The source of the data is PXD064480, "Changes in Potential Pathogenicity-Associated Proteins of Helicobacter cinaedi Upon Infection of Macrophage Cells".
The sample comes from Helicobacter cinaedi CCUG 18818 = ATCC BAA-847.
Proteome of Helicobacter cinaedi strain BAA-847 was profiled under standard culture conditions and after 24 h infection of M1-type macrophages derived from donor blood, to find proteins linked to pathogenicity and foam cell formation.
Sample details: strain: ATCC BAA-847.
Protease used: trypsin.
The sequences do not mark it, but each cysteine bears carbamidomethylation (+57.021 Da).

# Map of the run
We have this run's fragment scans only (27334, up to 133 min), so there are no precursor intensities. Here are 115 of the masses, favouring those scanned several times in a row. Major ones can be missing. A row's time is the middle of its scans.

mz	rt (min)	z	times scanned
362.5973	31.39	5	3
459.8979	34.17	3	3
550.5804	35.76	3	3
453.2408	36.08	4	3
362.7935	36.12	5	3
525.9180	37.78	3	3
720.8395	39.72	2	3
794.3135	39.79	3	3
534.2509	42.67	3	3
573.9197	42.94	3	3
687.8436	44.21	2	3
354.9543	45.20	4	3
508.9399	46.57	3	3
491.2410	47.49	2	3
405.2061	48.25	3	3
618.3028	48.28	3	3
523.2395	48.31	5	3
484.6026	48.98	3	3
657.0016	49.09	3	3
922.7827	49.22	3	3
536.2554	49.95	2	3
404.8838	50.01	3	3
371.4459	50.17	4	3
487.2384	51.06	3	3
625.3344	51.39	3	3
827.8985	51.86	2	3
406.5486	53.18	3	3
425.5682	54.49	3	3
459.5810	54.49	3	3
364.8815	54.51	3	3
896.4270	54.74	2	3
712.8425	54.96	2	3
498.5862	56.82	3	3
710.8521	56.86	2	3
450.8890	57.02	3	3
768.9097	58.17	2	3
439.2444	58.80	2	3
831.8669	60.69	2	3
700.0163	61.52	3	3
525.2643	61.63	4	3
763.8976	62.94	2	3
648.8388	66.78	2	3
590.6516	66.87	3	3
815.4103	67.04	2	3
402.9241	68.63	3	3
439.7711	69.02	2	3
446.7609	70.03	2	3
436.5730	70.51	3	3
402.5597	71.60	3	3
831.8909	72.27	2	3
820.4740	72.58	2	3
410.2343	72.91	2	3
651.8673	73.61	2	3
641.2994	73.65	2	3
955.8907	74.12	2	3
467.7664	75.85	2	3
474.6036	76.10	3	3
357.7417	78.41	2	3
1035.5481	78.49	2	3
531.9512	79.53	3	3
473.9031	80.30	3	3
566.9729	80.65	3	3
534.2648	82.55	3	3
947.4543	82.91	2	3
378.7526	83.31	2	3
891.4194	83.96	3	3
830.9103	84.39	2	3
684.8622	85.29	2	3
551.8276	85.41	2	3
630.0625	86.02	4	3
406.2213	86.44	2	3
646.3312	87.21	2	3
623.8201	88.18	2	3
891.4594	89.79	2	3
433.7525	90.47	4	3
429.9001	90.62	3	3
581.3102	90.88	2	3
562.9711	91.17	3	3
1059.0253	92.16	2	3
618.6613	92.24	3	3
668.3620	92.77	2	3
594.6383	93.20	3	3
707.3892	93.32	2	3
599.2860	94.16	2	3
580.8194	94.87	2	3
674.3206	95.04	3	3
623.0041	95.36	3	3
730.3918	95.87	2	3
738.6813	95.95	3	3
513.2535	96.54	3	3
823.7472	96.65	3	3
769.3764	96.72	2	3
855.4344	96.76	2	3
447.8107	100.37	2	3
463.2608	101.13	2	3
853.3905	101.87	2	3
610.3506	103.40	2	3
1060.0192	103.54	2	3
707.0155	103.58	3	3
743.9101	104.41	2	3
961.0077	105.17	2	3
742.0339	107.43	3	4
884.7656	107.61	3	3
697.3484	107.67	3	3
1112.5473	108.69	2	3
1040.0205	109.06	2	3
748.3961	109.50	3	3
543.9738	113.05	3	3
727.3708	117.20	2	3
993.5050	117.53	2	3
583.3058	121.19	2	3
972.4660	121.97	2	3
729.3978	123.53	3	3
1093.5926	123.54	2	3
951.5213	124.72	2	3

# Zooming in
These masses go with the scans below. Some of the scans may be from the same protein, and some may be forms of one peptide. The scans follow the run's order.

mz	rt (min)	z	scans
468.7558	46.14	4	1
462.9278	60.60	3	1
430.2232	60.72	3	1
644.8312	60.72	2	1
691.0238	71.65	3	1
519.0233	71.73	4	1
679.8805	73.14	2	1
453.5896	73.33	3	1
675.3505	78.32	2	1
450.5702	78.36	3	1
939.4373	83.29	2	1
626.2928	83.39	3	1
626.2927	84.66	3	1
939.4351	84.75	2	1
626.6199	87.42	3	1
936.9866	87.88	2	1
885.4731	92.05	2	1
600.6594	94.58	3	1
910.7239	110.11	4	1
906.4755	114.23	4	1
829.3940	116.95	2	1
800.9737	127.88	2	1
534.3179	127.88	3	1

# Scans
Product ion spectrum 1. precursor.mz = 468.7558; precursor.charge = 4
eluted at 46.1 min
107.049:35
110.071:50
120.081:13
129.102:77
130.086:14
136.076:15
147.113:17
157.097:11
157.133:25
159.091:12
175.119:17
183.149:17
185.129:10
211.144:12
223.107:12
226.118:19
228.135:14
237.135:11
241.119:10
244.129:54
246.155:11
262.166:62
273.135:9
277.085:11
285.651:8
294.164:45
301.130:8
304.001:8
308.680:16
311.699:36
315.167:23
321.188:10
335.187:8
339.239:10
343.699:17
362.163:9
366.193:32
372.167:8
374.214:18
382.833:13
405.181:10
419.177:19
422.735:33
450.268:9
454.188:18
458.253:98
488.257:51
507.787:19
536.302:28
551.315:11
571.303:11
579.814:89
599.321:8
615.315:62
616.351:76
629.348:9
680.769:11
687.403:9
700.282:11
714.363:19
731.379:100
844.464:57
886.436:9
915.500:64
Assignments:
175.119: y1 +R
246.155: y2 +A
374.214: y3 +Q
488.257: y4 +N
616.351: y5 +K
308.680: y5++
731.379: y6 +D
366.193: y6++
844.464: y7 +L
422.735: y7++
915.500: y8 +A
458.253: y8++
507.787: y9++ +V
536.302: y10++ +G
579.814: y11++ +S
629.348: y12++ +V
277.085: b2 +M(+15.99)E
405.181: b3 +K
615.315: b5 +PI
599.321: y5-NH3
571.303: y11-NH3++
551.315: b5-CH4SO
129.102: internal-GV-CO
157.097: internal-GV
157.133: internal-AL-CO
183.149: internal-PI-CO
185.129: internal-AL
211.144: internal-PI
228.135: internal-GVA
244.129: internal-DK
315.167: internal-SGVA
339.239: internal-KPI
Rank 1: M(+15.99)EKPIVSGVALDKNQAR
Probability: 99%
Source protein: Aspartokinase (lysC, A0AAI8ML20)

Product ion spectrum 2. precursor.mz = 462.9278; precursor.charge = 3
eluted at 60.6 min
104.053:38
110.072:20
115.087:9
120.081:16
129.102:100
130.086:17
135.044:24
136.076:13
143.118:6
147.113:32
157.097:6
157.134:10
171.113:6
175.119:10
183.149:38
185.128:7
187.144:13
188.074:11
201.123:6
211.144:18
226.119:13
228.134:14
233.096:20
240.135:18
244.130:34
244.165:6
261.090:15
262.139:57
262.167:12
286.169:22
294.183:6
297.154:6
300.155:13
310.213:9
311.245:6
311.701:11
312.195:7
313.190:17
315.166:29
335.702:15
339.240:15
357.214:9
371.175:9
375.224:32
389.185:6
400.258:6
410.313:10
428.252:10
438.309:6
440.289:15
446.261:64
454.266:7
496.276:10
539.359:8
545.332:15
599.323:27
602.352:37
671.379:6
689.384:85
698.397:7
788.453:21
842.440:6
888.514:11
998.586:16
Assignments:
147.113: y1 +K
262.139: y2 +D
375.224: y3 +L
446.261: y4 +A
545.332: y5 +V
602.352: y6 +G
689.384: y7 +S
788.453: y8 +V
998.586: y10 +PI
261.090: b2 +ME
389.185: b3 +K
599.323: b5 +PI
698.397: b6 +V
842.440: b8 +SG
129.102: y1-H2O
130.086: y1-NH3
244.130: y2-H2O
357.214: y3-H2O
428.252: y4-H2O
671.379: y7-H2O
371.175: b3-H2O
233.096: a2
143.118: internal-VA-CO
157.097: internal-GV
157.134: internal-AL-CO
171.113: internal-VA
183.149: internal-PI-CO
185.128: internal-AL
211.144: internal-PI
228.134: internal-GVA
300.155: internal-ALD
310.213: internal-PIV
315.166: internal-SGVA
339.240: internal-KPI
438.309: internal-KPIV
454.266: internal-PIVSG
104.053: imm. M
Rank 1: MEKPIVSGVALDK
Probability: 99%
Source protein: Aspartokinase (lysC, A0AAI8ML20)

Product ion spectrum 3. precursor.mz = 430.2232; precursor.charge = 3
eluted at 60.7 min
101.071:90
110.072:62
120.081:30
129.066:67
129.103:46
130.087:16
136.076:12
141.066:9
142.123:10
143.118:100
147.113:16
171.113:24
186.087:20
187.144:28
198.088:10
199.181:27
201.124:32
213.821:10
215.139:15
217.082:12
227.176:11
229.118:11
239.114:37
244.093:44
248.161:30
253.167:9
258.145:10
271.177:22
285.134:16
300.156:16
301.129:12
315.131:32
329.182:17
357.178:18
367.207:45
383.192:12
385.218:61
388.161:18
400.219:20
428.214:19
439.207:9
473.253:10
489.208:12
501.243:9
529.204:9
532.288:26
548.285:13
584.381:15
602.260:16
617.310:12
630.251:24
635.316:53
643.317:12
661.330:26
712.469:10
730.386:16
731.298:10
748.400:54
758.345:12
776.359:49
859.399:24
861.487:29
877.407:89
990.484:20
Assignments:
147.113: y1 +K
248.161: y2 +T
385.218: y3 +H
532.288: y4 +F
661.330: y5 +E
776.359: y6 +D
877.407: y7 +T
439.207: y7++
990.484: y8 +I
129.066: b2 +GA
186.087: b3 +G
129.103: y1-H2O
130.087: y1-NH3
367.207: y3-H2O
643.317: y5-H2O
758.345: y6-H2O
859.399: y7-H2O
101.071: a2
143.118: internal-GI-CO
171.113: internal-GI
187.144: internal-IT-CO
199.181: internal-II-CO
215.139: internal-IT
217.082: internal-TD
227.176: internal-II
239.114: internal-HT
285.134: internal-FH
529.204: internal-DEFH
110.072: imm. H
120.081: imm. F
Rank 1: GAGIITDEFHTK
Probability: 99%
Source protein: Aspartokinase (lysC, A0AAI8ML20)
Another precursor seems to contribute: AGADIIISYHTK [z=3] - b4 315.131, b5 428.214, y4 548.285, y5 635.316, y6 748.400, y7 861.487

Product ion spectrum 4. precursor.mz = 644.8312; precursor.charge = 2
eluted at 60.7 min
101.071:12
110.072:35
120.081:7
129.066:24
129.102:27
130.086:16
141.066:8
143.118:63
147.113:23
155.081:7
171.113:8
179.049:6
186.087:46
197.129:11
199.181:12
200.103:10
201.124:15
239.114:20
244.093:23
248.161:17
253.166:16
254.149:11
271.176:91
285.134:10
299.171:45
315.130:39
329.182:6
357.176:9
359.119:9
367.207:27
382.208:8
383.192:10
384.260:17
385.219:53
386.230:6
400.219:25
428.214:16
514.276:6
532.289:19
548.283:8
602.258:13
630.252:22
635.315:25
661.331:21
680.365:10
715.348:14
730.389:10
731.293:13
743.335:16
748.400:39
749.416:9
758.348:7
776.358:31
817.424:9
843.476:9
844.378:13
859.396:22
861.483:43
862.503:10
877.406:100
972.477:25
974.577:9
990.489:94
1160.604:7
The same neutral mass as scan 3, at another charge and at about the same time. Recurring here: scan 3's y1, y2, y3, y4, y5, y6, y7 and y8.
Assignments:
147.113: y1 +K
248.161: y2 +T
385.219: y3 +H
532.289: y4 +F
661.331: y5 +E
776.358: y6 +D
877.406: y7 +T
990.489: y8 +I
1160.604: y10 +GI
129.066: b2 +GA
186.087: b3 +G
299.171: b4 +I
129.102: y1-H2O
130.086: y1-NH3
367.207: y3-H2O
514.276: y4-H2O
758.348: y6-H2O
859.396: y7-H2O
972.477: y8-H2O
101.071: a2
271.176: a4
143.118: internal-GI-CO
171.113: internal-GI
239.114: internal-HT
285.134: internal-FH
110.072: imm. H
120.081: imm. F
Rank 1: GAGIITDEFHTK
Probability: 99%
Source protein: Aspartokinase (lysC, A0AAI8ML20)
Another precursor seems to contribute: AGADIIISYHTK [z=2] - b3 200.103, b4 315.130, b5 428.214, y4 548.283, y5 635.315, y6 748.400, y7 861.483

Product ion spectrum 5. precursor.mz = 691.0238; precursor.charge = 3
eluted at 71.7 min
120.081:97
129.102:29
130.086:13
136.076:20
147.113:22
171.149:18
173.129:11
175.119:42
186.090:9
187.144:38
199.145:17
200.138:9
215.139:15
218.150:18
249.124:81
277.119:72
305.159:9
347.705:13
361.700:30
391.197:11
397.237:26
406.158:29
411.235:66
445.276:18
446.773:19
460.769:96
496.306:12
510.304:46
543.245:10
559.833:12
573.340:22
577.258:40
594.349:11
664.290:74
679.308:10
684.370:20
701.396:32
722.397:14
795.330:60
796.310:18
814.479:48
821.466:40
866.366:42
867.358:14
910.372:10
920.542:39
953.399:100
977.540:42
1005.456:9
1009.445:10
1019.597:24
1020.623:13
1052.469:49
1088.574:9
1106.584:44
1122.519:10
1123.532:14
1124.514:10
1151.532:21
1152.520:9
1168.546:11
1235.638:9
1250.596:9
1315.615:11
Assignments:
175.119: y1 +R
391.197: y3 +TD
577.258: y5 +GE
664.290: y6 +S
795.330: y7 +M
866.366: y8 +A
953.399: y9 +S
1052.469: y10 +V
1151.532: y11 +V
1250.596: y12 +V
200.138: b2 +KA
305.159: b6++
722.397: b7 +L
361.700: b7++
821.466: b8 +V
411.235: b8++
920.542: b9 +V
460.769: b9++
1019.597: b10 +V
510.304: b10++
559.833: b11++ +V
594.349: b12-H2O++
171.149: internal-VV-CO
199.145: internal-VV
Rank 1: KAQGHSLVVVVSAMSGETDR
Probability: 99%
Source protein: Aspartokinase (lysC, A0AAI8ML20)
Another precursor seems to contribute: FEEYLQQNIAK [z=2] - y1 147.113, y2 218.150, b2 277.119, b3 406.158, y4 445.276, y6 701.396, y7 814.479, y8 977.540, y9 1106.584

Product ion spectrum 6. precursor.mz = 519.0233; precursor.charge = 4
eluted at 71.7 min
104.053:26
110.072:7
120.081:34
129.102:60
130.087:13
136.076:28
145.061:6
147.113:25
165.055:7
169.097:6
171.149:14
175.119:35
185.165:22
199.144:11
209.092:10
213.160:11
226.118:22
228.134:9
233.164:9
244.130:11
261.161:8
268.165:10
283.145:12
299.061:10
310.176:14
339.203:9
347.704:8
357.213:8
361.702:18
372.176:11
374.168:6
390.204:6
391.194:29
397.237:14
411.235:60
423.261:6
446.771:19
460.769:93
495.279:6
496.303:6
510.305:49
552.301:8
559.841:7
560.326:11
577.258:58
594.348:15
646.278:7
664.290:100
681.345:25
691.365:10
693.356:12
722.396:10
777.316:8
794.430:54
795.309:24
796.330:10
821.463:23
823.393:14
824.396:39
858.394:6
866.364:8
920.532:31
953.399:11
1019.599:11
Assignments:
175.119: y1 +R
391.194: y3 +TD
577.258: y5 +GE
664.290: y6 +S
866.364: y8 +AM
953.399: y9 +S
722.396: b7
361.702: b7++
821.463: b8 +V
411.235: b8++
920.532: b9 +V
460.769: b9++
1019.599: b10 +V
510.305: b10++
559.841: b11++ +V
374.168: y3-NH3
646.278: y6-H2O
777.316: y7-H2O
594.348: b12-H2O++
145.061: internal-SG
171.149: internal-VV-CO
185.165: internal-LV-CO
199.144: internal-VV
213.160: internal-LV
357.213: internal-VVSA
104.053: imm. M
110.072: imm. H
Rank 1: KAQGHSLVVVVSAMSGETDR as its M+2 isotope
Probability: 99%
Source protein: Aspartokinase (lysC, A0AAI8ML20)

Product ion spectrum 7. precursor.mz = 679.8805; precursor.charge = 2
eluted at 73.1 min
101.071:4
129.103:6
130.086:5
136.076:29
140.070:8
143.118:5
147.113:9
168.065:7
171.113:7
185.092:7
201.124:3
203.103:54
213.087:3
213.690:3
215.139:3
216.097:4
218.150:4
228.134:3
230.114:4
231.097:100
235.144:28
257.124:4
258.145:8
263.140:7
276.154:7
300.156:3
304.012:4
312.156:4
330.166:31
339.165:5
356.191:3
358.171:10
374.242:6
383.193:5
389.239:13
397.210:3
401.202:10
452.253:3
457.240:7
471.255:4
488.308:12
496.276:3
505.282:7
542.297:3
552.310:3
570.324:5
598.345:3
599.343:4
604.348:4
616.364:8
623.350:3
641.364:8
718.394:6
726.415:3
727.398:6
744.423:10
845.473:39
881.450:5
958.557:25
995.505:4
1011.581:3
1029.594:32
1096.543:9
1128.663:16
Assignments:
147.113: y1 +K
276.154: y2 +E
389.239: y3 +L
488.308: y4 +V
616.364: y5 +Q
744.423: y6 +Q
845.473: y7 +T
958.557: y8 +L
1029.594: y9 +A
1128.663: y10 +V
231.097: b2 +TE
330.166: b3 +V
401.202: b4 +A
129.103: y1-H2O
130.086: y1-NH3
258.145: y2-H2O
599.343: y5-NH3
726.415: y6-H2O
727.398: y6-NH3
1011.581: y9-H2O
213.087: b2-H2O
312.156: b3-H2O
383.193: b4-H2O
496.276: b5-H2O
203.103: a2
143.118: internal-VA-CO
171.113: internal-VA
215.139: internal-LT
228.134: internal-QV
230.114: internal-TQ
257.124: internal-QQ
300.156: internal-EVA
356.191: internal-QQV
358.171: internal-TQQ
457.240: internal-TQQV
471.255: internal-LTQQ
101.071: imm. Q
Rank 1: TEVALTQQVLEK
Probability: 99%
Source protein: Aspartokinase (lysC, A0AAI8ML20)

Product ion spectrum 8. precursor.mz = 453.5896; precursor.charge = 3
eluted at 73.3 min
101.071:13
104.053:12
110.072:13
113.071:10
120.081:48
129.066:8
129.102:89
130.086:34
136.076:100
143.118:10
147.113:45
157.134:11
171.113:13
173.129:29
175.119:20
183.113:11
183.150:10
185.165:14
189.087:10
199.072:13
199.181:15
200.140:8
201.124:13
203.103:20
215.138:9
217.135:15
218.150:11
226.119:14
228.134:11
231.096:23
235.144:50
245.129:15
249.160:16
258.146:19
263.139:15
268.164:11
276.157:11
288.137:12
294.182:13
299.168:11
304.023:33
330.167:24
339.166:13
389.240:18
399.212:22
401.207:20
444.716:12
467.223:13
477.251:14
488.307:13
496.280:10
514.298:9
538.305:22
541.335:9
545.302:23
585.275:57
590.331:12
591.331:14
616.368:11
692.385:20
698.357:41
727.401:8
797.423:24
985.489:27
The same neutral mass as scan 7, at another charge and at about the same time. Recurring here: scan 7's b2, b3, b4, y1, y2, y3, y4 and y5.
Assignments:
147.113: y1 +K
276.157: y2 +E
389.240: y3 +L
488.307: y4 +V
616.368: y5 +Q
231.096: b2 +TE
330.167: b3 +V
401.207: b4 +A
129.102: y1-H2O
130.086: y1-NH3
258.146: y2-H2O
727.401: y6-NH3
496.280: b5-H2O
203.103: a2
101.071: imm. Q
Rank 1: TEVALTQQVLEK
Probability: 99%
Source protein: Aspartokinase (lysC, A0AAI8ML20)
Another precursor seems to contribute: VYIGMVIGEHSR [z=3] - y1 175.119, b2 263.139, y3 399.212, y5 585.275, y6 698.357, y7 797.423, y9 985.489

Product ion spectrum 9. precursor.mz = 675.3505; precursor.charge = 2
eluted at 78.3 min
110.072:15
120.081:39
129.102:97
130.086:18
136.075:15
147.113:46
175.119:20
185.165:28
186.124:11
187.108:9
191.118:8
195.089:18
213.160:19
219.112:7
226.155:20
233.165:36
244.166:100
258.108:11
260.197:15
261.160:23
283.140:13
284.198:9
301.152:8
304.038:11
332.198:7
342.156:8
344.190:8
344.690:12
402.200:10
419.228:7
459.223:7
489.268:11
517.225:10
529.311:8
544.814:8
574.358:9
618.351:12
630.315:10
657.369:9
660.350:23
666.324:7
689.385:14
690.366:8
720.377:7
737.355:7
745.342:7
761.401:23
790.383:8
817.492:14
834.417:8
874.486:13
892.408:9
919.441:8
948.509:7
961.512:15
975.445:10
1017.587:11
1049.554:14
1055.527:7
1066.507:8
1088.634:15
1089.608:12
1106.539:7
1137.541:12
Assignments:
147.113: y1 +K
244.166: y2 +P
948.509: y8
1049.554: y9 +T
301.152: b3 +DGK
402.200: b4 +T
517.225: b5 +D
630.315: b6 +I
745.342: b7 +D
892.408: b8 +F
1106.539: b10 +TI
129.102: y1-H2O
130.086: y1-NH3
226.155: y2-H2O
283.140: b3-H2O
975.445: b9-H2O
120.081: imm. F
Rank 1: DGKTDIDFTIPK
Probability: 99%
Source protein: Aspartokinase (lysC, A0AAI8ML20)
Another precursor seems to contribute: LFASLKDVNTLK [z=2] - y2 260.197, b2 261.160, b3 332.198, b4 419.228, y5 574.358, y6 689.385, y10 1088.634

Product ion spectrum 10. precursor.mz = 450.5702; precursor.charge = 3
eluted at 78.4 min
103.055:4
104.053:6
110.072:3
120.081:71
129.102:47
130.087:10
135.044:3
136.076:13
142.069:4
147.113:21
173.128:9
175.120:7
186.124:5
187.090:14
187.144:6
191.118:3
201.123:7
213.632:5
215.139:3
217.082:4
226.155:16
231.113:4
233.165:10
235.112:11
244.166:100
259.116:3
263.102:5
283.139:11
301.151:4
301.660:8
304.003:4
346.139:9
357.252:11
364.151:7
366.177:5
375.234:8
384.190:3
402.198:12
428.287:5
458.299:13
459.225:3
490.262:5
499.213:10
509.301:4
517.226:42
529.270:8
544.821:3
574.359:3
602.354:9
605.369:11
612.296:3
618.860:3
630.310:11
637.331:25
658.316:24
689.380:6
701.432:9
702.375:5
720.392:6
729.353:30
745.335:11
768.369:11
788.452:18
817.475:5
The same neutral mass as scan 9, at another charge and at about the same time. Recurring here: that scan's b3, b4, b5, b6, b7, y1 and y2.
Assignments:
147.113: y1 +K
244.166: y2 +P
357.252: y3 +I
458.299: y4 +T
605.369: y5 +F
720.392: y6 +D
301.151: b3 +DGK
402.198: b4 +T
517.226: b5 +D
259.116: b5++
630.310: b6 +I
745.335: b7 +D
129.102: y1-H2O
130.087: y1-NH3
226.155: y2-H2O
283.139: b3-H2O
384.190: b4-H2O
499.213: b5-H2O
612.296: b6-H2O
186.124: internal-GK
187.144: internal-TI-CO
215.139: internal-TI
217.082: internal-TD
263.102: internal-DF
346.139: internal-DFT-H2O
364.151: internal-DFT
120.081: imm. F
Rank 1: DGKTDIDFTIPK
Probability: 99%
Source protein: Aspartokinase (lysC, A0AAI8ML20)
Another precursor seems to contribute: MMFDSLR [z=2] - y1 175.120, y3 375.234, y4 490.262, y5 637.331, y6 768.369

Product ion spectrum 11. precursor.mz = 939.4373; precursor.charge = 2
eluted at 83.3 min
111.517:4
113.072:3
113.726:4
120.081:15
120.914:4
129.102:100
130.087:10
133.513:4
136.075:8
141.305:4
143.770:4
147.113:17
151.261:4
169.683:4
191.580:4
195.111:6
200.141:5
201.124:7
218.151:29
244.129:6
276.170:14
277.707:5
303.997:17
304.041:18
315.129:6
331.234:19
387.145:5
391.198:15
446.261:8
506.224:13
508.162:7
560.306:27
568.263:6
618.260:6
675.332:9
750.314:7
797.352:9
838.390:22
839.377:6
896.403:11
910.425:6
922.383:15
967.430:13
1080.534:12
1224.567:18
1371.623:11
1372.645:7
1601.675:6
Assignments:
147.113: y1 +K
218.151: y2 +A
331.234: y3 +I
446.261: y4 +D
560.306: y5 +N
675.332: y6 +D
838.390: y7 +Y
967.430: y8 +E
1080.534: y9 +I
1224.567: y11 +GS
1371.623: y12 +F
1601.675: y14 +DD
276.170: b2 +FK
391.198: b3 +D
506.224: b4 +D
797.352: b7 +FGS
910.425: b8 +I
129.102: y1-H2O
130.087: y1-NH3
200.141: y2-H2O
201.124: y2-NH3
244.129: internal-KD
120.081: imm. F
136.075: imm. Y
Rank 1: FKDDFGSIEYDNDIAK as its M+1 isotope
Probability: 99%
Source protein: Aspartokinase (lysC, A0AAI8ML20)

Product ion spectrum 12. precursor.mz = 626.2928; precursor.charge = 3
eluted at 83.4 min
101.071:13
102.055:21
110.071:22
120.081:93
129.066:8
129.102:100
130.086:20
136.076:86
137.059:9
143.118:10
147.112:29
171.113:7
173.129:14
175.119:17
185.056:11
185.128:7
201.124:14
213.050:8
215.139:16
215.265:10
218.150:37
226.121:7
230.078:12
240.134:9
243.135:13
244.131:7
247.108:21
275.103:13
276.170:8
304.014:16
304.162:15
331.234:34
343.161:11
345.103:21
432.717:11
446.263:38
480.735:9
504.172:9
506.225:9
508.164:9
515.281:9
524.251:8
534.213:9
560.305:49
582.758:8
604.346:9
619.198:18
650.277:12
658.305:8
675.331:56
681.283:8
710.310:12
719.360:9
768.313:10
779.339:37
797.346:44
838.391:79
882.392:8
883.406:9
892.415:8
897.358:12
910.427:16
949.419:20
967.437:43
Assignments:
147.112: y1 +K
218.150: y2 +A
331.234: y3 +I
446.263: y4 +D
560.305: y5 +N
675.331: y6 +D
838.391: y7 +Y
967.437: y8 +E
276.170: b2 +FK
506.225: b4 +DD
710.310: b6 +FG
797.346: b7 +S
910.427: b8 +I
129.102: y1-H2O
130.086: y1-NH3
201.124: y2-NH3
658.305: y6-NH3
949.419: y8-H2O
779.339: b7-H2O
892.415: b8-H2O
650.277: b11-H2O++
185.128: internal-IA
215.139: internal-IE-CO
230.078: internal-DN
243.135: internal-IE
244.131: internal-KD
343.161: internal-NDI
345.103: internal-DND
508.164: internal-YDND
102.055: imm. E
120.081: imm. F
136.076: imm. Y
Rank 1: FKDDFGSIEYDNDIAK
Probability: 99%
Source protein: Aspartokinase (lysC, A0AAI8ML20)

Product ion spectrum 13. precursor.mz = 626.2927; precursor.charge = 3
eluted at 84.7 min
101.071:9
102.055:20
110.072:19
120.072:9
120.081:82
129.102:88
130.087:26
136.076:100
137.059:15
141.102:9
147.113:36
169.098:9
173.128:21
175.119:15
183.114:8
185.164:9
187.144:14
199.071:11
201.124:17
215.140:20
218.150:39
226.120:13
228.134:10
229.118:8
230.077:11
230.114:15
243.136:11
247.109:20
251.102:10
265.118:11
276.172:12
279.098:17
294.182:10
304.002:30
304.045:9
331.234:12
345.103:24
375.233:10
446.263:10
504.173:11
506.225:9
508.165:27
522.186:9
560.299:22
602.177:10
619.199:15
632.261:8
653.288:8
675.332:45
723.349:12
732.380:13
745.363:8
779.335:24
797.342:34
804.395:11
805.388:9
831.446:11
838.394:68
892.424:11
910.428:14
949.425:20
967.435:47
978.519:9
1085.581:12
The same precursor as scan 12. The peaks in common include that scan's y1, y2, y3, y4, y5, y6, y7 and y8.
Assignments:
147.113: y1 +K
218.150: y2 +A
331.234: y3 +I
446.263: y4 +D
560.299: y5 +N
675.332: y6 +D
838.394: y7 +Y
967.435: y8 +E
276.172: b2 +FK
506.225: b4 +DD
653.288: b5 +F
797.342: b7 +GS
910.428: b8 +I
129.102: y1-H2O
130.087: y1-NH3
201.124: y2-NH3
949.425: y8-H2O
779.335: b7-H2O
892.424: b8-H2O
215.140: internal-IE-CO
229.118: internal-DI
230.077: internal-DN
243.136: internal-IE
251.102: internal-YD-CO
279.098: internal-YD
345.103: internal-DND
508.165: internal-YDND
522.186: internal-EYDN
102.055: imm. E
120.081: imm. F
136.076: imm. Y
Rank 1: FKDDFGSIEYDNDIAK
Probability: 99%
Source protein: Aspartokinase (lysC, A0AAI8ML20)

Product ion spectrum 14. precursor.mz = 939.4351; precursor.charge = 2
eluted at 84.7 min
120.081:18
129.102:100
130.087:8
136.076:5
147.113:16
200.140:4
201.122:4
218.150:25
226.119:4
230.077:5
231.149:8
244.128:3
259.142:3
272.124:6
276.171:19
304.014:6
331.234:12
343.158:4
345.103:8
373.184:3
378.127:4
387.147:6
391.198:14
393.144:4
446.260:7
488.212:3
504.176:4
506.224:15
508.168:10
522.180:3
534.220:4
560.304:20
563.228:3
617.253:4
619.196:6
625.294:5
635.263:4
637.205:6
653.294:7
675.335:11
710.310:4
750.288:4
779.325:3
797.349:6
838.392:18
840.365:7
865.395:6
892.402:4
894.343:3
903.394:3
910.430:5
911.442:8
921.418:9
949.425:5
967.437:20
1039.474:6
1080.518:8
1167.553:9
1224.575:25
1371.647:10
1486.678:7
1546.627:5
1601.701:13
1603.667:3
Assignments:
147.113: y1 +K
218.150: y2 +A
331.234: y3 +I
446.260: y4 +D
560.304: y5 +N
675.335: y6 +D
838.392: y7 +Y
967.437: y8 +E
1080.518: y9 +I
1167.553: y10 +S
1224.575: y11 +G
1371.647: y12 +F
1486.678: y13 +D
1601.701: y14 +D
865.395: y15++ +K
276.171: b2 +FK
391.198: b3 +D
506.224: b4 +D
653.294: b5 +F
710.310: b6 +G
797.349: b7 +S
910.430: b8 +I
1039.474: b9 +E
1546.627: b13
129.102: y1-H2O
130.087: y1-NH3
200.140: y2-H2O
201.122: y2-NH3
949.425: y8-H2O
259.142: b2-NH3
373.184: b3-H2O
488.212: b4-H2O
625.294: a5
230.077: internal-DN
244.128: internal-KD
345.103: internal-DND
378.127: internal-DDF
508.168: internal-YDND
522.180: internal-EYDN
120.081: imm. F
136.076: imm. Y
Rank 1: FKDDFGSIEYDNDIAK as its M+1 isotope
Probability: 99%
Source protein: Aspartokinase (lysC, A0AAI8ML20)

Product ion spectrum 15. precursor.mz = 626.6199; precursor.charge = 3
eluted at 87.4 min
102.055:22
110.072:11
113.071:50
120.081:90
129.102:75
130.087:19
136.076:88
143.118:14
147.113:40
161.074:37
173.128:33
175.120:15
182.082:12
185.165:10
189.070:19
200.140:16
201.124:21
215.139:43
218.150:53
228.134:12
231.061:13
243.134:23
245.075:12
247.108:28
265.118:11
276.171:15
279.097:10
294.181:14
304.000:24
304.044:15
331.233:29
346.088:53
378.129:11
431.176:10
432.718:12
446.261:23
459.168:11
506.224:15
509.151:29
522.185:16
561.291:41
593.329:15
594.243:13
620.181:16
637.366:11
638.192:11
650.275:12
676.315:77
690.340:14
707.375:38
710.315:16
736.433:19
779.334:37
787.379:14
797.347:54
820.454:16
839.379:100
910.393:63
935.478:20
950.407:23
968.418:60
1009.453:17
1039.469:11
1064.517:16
Compared with scan 12, this peptide measures about 0.98 Da heavier. The peaks in common include that scan's b2, b4, b6, b7, y1, y2, y3 and y4. Shifted by that mass: that scan's y5 to 561.291, y6 to 676.315, y7 to 839.379, y8 to 968.418.
Assignments:
147.113: y1 +K
218.150: y2 +A
331.233: y3 +I
446.261: y4 +D
561.291: y5 +N(+0.98)
676.315: y6 +D
839.379: y7 +Y
968.418: y8 +E
276.171: b2 +FK
506.224: b4 +DD
710.315: b6 +FG
797.347: b7 +S
1039.469: b9 +IE
129.102: y1-H2O
130.087: y1-NH3
200.140: y2-H2O
201.124: y2-NH3
950.407: y8-H2O
779.334: b7-H2O
650.275: b11-H2O++
215.139: internal-IE-CO
231.061: internal-DD
243.134: internal-IE
279.097: internal-YD
346.088: internal-DN(+0.98)D
378.129: internal-DDF
509.151: internal-YDN(+0.98)D
102.055: imm. E
120.081: imm. F
136.076: imm. Y
Rank 1: FKDDFGSIEYDN(+0.98)DIAK
Probability: 99%
Source protein: Aspartokinase (lysC, A0AAI8ML20)

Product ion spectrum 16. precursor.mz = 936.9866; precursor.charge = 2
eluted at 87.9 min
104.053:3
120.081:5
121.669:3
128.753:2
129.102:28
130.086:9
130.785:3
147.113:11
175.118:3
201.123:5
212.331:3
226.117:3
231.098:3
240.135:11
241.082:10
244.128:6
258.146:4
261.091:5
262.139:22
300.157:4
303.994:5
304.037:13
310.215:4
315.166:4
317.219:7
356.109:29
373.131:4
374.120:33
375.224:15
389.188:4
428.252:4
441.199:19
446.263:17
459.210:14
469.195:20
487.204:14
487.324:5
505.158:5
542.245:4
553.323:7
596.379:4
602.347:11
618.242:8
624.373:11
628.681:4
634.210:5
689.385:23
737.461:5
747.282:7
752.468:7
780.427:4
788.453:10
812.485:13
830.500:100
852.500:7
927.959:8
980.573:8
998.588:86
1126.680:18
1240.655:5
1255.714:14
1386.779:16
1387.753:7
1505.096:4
Relative to scan 2, the neutral mass is about 486.20 Da heavier. Recurring here: that scan's y1, y2, y3, y4, y6, y7, y8 and y10. Moved by the same mass: that scan's b2 to 747.282 (b6 here).
Assignments:
147.113: y1 +K
262.139: y2 +D
375.224: y3 +L
446.263: y4 +A
602.347: y6 +GV
689.385: y7 +S
788.453: y8 +V
998.588: y10 +PI
1126.680: y11 +K
1255.714: y12 +E
1386.779: y13 +M
374.120: b3 +EED
487.204: b4 +I
618.242: b5 +M
747.282: b6 +E
129.102: y1-H2O
130.086: y1-NH3
244.128: y2-H2O
428.252: y4-H2O
980.573: y10-H2O
241.082: b2-H2O
356.109: b3-H2O
469.195: b4-H2O
231.098: a2
459.210: a4
240.135: internal-EK-H2O
258.146: internal-EK
261.091: internal-ME
300.157: internal-ALD
310.215: internal-PIV
315.166: internal-SGVA
389.188: internal-MEK
104.053: imm. M
Rank 1: EEDIMEKPIVSGVALDK
Probability: 99%
Source protein: Aspartokinase (lysC, A0AAI8ML20)

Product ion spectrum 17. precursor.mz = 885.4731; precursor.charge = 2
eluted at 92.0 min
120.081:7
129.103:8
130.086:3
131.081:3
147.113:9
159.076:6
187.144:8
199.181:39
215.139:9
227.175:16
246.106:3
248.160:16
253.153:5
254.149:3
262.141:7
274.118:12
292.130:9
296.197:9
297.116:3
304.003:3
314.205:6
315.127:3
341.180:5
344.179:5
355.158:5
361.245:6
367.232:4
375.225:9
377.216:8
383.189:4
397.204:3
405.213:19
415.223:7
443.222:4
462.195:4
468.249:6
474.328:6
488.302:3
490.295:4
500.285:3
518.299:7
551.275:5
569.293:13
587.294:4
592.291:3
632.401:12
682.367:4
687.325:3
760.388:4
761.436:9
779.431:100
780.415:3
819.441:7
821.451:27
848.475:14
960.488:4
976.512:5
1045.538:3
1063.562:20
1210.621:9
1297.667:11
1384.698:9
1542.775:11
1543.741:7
Assignments:
147.113: y1 +K
248.160: y2 +T
361.245: y3 +I
474.328: y4 +L
632.401: y6 +GT
761.436: y7 +E
848.475: y8 +S
1063.562: y10 +SQ
1210.621: y11 +F
1297.667: y12 +S
1384.698: y13 +S
1542.775: y15 +SA
227.175: b2 +LI
314.205: b3 +S
129.103: y1-H2O
130.086: y1-NH3
1045.538: y10-H2O
296.197: b3-H2O
367.232: b4-H2O
199.181: a2
246.106: internal-SAS
120.081: imm. F
Rank 1: LISASSFSQSEGTLITK as its M+1 isotope
Probability: 99%
Source protein: Aspartokinase (lysC, A0AAI8ML20)

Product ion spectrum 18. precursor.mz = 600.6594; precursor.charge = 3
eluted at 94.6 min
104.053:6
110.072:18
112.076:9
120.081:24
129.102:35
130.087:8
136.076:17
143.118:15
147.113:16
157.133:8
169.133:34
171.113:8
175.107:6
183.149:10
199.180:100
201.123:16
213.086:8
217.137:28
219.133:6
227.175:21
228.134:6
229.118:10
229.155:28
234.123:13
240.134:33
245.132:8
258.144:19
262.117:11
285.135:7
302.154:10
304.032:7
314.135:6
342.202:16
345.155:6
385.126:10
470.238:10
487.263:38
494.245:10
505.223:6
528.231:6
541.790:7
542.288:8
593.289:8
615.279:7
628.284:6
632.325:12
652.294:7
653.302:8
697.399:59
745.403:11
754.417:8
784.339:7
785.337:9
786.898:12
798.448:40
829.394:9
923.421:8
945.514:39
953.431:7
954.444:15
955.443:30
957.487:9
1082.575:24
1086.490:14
Assignments:
487.263: y4
697.399: y6 +PL
798.448: y7 +T
945.514: y8 +F
1082.575: y9 +H
541.790: y9++
786.898: y13++
227.175: b2 +LI
470.238: y4-NH3
199.180: a2
110.072: imm. H
120.081: imm. F
542.288: y9++ iso1
Rank 1: LINFTQHFTPLPNTR as its M+1 isotope
Probability: 90%
Source protein: Aspartokinase (lysC, A0AAI8ML20)

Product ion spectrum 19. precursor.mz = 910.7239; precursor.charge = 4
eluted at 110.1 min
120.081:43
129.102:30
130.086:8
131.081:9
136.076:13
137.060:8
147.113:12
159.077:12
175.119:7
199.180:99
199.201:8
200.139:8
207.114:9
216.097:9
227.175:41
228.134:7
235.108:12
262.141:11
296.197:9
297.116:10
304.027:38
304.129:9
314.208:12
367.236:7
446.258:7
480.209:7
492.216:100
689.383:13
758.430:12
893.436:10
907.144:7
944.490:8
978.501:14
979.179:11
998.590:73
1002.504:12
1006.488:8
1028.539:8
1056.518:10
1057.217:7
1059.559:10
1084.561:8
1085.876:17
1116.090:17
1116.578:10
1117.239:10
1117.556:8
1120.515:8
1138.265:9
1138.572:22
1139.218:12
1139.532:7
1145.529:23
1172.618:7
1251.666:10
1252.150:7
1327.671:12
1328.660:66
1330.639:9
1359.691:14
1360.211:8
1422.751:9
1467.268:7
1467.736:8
Assignments:
147.113: y1 +K
262.141: y2 +D
446.258: y4 +AL
689.383: y7 +SGV
998.590: y10 +PIV
758.430: y14++
1059.559: y19++
1116.090: y20++ +I
1172.618: y21++ +L
1251.666: y23++ +GT
1359.691: y25++ +SE
1467.268: y27++ +SQ
978.501: y27+++
227.175: b2 +LI
314.208: b3 +S
129.102: y1-H2O
130.086: y1-NH3
296.197: b3-H2O
367.236: b4-H2O
1120.515: b11-NH3
199.180: a2
131.081: internal-SA-CO
159.077: internal-SA
207.114: internal-SF-CO
216.097: internal-SQ
228.134: internal-GVA
235.108: internal-SF
120.081: imm. F
Rank 1: LISASSFSQSEGTLITKEEDIM(+15.99)EKPIVSGVALDK as its M+1 isotope
Probability: 85%
Could also be: something else - 15%
Source protein: Aspartokinase (lysC, A0AAI8ML20)

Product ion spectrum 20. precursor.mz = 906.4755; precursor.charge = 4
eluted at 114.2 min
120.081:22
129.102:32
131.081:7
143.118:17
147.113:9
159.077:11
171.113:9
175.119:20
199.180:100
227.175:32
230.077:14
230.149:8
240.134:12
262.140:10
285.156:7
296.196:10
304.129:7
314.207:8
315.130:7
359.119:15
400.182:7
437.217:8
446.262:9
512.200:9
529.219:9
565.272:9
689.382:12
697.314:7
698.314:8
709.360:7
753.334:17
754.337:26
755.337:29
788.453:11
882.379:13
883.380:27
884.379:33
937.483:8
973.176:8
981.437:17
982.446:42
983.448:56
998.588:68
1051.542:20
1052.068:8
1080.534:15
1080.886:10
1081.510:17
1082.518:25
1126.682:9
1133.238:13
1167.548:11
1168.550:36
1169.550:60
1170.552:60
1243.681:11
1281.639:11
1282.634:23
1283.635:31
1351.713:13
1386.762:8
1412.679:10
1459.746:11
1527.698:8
Compared with scan 16, the neutral mass is about 1749.91 Da heavier. Shared peaks include that scan's y1, y2, y4, y7, y8, y10, y11 and y13.
Assignments:
147.113: y1 +K
262.140: y2 +D
446.262: y4 +AL
689.382: y7 +SGV
788.453: y8 +V
998.588: y10 +PI
1126.682: y11 +K
1386.762: y13 +ME
1243.681: y23++
1351.713: y25++ +SE
973.176: y27+++ +SQ
227.175: b2 +LI
314.207: b3 +S
129.102: y1-H2O
296.196: b3-H2O
199.180: a2
120.081: imm. F
Rank 1: LISASSFSQSEGTLITKEEDIMEKPIVSGVALDK
Probability: 90%
Source protein: Aspartokinase (lysC, A0AAI8ML20)
Another precursor seems to contribute: GINDELSVVEGMQFDR [z=2] - b2 171.113, y1 175.119, b3 285.156, b4 400.182, y3 437.217, y4 565.272, y6 753.334, y7 882.379, y10 1167.548

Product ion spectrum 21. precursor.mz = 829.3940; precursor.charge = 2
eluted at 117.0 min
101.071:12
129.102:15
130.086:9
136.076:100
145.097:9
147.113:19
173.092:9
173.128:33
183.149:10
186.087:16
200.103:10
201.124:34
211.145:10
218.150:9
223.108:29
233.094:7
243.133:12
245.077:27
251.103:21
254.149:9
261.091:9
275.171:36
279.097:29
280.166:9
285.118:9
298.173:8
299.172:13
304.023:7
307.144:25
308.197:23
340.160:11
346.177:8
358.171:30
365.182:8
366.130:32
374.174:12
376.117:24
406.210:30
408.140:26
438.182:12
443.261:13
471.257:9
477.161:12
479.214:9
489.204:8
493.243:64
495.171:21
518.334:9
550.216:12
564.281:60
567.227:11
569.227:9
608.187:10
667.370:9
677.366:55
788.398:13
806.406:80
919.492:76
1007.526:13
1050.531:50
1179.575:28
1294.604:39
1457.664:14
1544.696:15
Assignments:
147.113: y1 +K
218.150: y2 +A
275.171: y3 +G
406.210: y4 +M
493.243: y5 +S
564.281: y6 +A
677.366: y7 +L
806.406: y8 +E
919.492: y9 +L
1050.531: y10 +M
1179.575: y11 +E
1294.604: y12 +D
1457.664: y13 +Y
1544.696: y14 +S
201.124: b2 +IS
479.214: b4 +YD
129.102: y1-H2O
130.086: y1-NH3
788.398: y8-H2O
346.177: b3-H2O
173.128: a2
223.108: internal-SY-CO
233.094: internal-EM-CO
243.133: internal-LE
245.077: internal-DE
251.103: internal-SY
261.091: internal-EM
279.097: internal-YD
366.130: internal-SYD
374.174: internal-EML
376.117: internal-DEM
408.140: internal-YDE
489.204: internal-DEML
495.171: internal-SYDE
136.076: imm. Y
Rank 1: ISYDEMLELASMGAK
Probability: 99%
Source protein: Aspartokinase (lysC, A0AAI8ML20)

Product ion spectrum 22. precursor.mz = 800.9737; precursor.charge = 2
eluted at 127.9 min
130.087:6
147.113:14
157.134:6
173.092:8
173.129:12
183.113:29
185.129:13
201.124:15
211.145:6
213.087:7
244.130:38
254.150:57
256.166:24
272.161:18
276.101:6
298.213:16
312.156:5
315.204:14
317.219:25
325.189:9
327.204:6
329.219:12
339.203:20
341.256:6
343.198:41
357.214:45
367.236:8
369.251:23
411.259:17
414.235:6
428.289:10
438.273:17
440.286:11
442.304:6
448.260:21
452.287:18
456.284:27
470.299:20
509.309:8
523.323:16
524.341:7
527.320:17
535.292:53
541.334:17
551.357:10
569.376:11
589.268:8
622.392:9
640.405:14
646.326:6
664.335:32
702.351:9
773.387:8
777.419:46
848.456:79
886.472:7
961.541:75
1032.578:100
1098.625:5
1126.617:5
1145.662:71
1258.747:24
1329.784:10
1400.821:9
Assignments:
147.113: y1 +K
317.219: y3 +GI
448.260: y4 +M
535.292: y5 +S
664.335: y6 +E
777.419: y7 +L
848.456: y8 +A
961.541: y9 +I
1032.578: y10 +A
1145.662: y11 +L
1258.747: y12 +L
1329.784: y13 +A
1400.821: y14 +A
201.124: b2 +VT
272.161: b3 +A
343.198: b4 +A
456.284: b5 +L
640.405: b7 +LA
130.087: y1-NH3
646.326: y6-H2O
183.113: b2-H2O
254.150: b3-H2O
325.189: b4-H2O
438.273: b5-H2O
551.357: b6-H2O
622.392: b7-H2O
173.129: a2
315.204: a4
428.289: a5
157.134: internal-AL-CO
173.092: internal-TA
185.129: internal-AL
244.130: internal-TAA
256.166: internal-AAL
276.101: internal-SMG
298.213: internal-ALL
357.214: internal-TAAL
369.251: internal-AALL
Rank 1: VTAALLAIALESMGIK
Probability: 99%
Source protein: Aspartokinase (lysC, A0AAI8ML20)

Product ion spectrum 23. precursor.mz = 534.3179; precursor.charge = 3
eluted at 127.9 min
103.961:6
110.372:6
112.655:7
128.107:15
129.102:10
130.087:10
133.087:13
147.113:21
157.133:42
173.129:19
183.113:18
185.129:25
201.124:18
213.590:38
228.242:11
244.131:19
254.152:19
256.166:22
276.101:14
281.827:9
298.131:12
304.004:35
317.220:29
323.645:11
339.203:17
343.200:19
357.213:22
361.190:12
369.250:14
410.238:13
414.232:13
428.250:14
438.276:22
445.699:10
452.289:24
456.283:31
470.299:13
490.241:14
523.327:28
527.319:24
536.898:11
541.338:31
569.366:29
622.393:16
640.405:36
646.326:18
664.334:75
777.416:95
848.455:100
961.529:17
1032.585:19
The same neutral mass as scan 22, in a different charge state and at about the same time. Recurring here: scan 22's b5, b7, y1, y3, y6, y7, y8 and y10.
Assignments:
147.113: y1 +K
317.220: y3 +GI
664.334: y6 +ESM
777.416: y7 +L
848.455: y8 +A
1032.585: y10 +AI
201.124: b2 +VT
343.200: b4 +AA
456.283: b5 +L
569.366: b6 +L
640.405: b7 +A
129.102: y1-H2O
130.087: y1-NH3
646.326: y6-H2O
183.113: b2-H2O
254.152: b3-H2O
438.276: b5-H2O
622.393: b7-H2O
173.129: a2
157.133: internal-AL-CO
185.129: internal-AL
244.131: internal-TAA
256.166: internal-AAL
276.101: internal-SMG
357.213: internal-TAAL
369.250: internal-AALL
Rank 1: VTAALLAIALESMGIK
Probability: 99%
Source protein: Aspartokinase (lysC, A0AAI8ML20)

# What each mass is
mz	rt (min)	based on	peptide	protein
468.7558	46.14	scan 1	M(+15.99)EKPIVSGVALDKNQAR	lysC
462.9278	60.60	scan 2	MEKPIVSGVALDK	lysC
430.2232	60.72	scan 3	GAGIITDEFHTK	lysC
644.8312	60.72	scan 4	GAGIITDEFHTK	lysC
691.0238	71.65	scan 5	KAQGHSLVVVVSAMSGETDR	lysC
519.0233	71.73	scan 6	KAQGHSLVVVVSAMSGETDR as its M+2 isotope	lysC
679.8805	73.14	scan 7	TEVALTQQVLEK	lysC
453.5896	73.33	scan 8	TEVALTQQVLEK	lysC
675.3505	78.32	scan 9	DGKTDIDFTIPK	lysC
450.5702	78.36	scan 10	DGKTDIDFTIPK	lysC
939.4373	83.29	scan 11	FKDDFGSIEYDNDIAK as its M+1 isotope	lysC
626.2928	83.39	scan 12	FKDDFGSIEYDNDIAK	lysC
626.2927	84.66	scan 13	FKDDFGSIEYDNDIAK	lysC
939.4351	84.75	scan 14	FKDDFGSIEYDNDIAK as its M+1 isotope	lysC
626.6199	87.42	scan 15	FKDDFGSIEYDN(+0.98)DIAK	lysC
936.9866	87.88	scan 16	EEDIMEKPIVSGVALDK	lysC
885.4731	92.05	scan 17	LISASSFSQSEGTLITK as its M+1 isotope	lysC
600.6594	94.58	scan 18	LINFTQHFTPLPNTR as its M+1 isotope	lysC
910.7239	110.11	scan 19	LISASSFSQSEGTLITKEEDIM(+15.99)EKPIVSGVALDK as its M+1 isotope	lysC
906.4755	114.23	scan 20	LISASSFSQSEGTLITKEEDIMEKPIVSGVALDK	lysC
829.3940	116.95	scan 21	ISYDEMLELASMGAK	lysC
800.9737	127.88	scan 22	VTAALLAIALESMGIK	lysC
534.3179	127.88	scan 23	VTAALLAIALESMGIK	lysC

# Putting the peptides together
- Scans 1, 2, 3, 4, 5, 6, 7, 8, 9, 10, 11, 12, 13, 14, 15, 16, 17, 18, 19, 20, 21, 22 and 23: 13 peptides of Aspartokinase (lysC, A0AAI8ML20). These scans cover residues 29-63, 75-90, 98-109, 194-208, 225-262 and 299-338 of its 401 residues.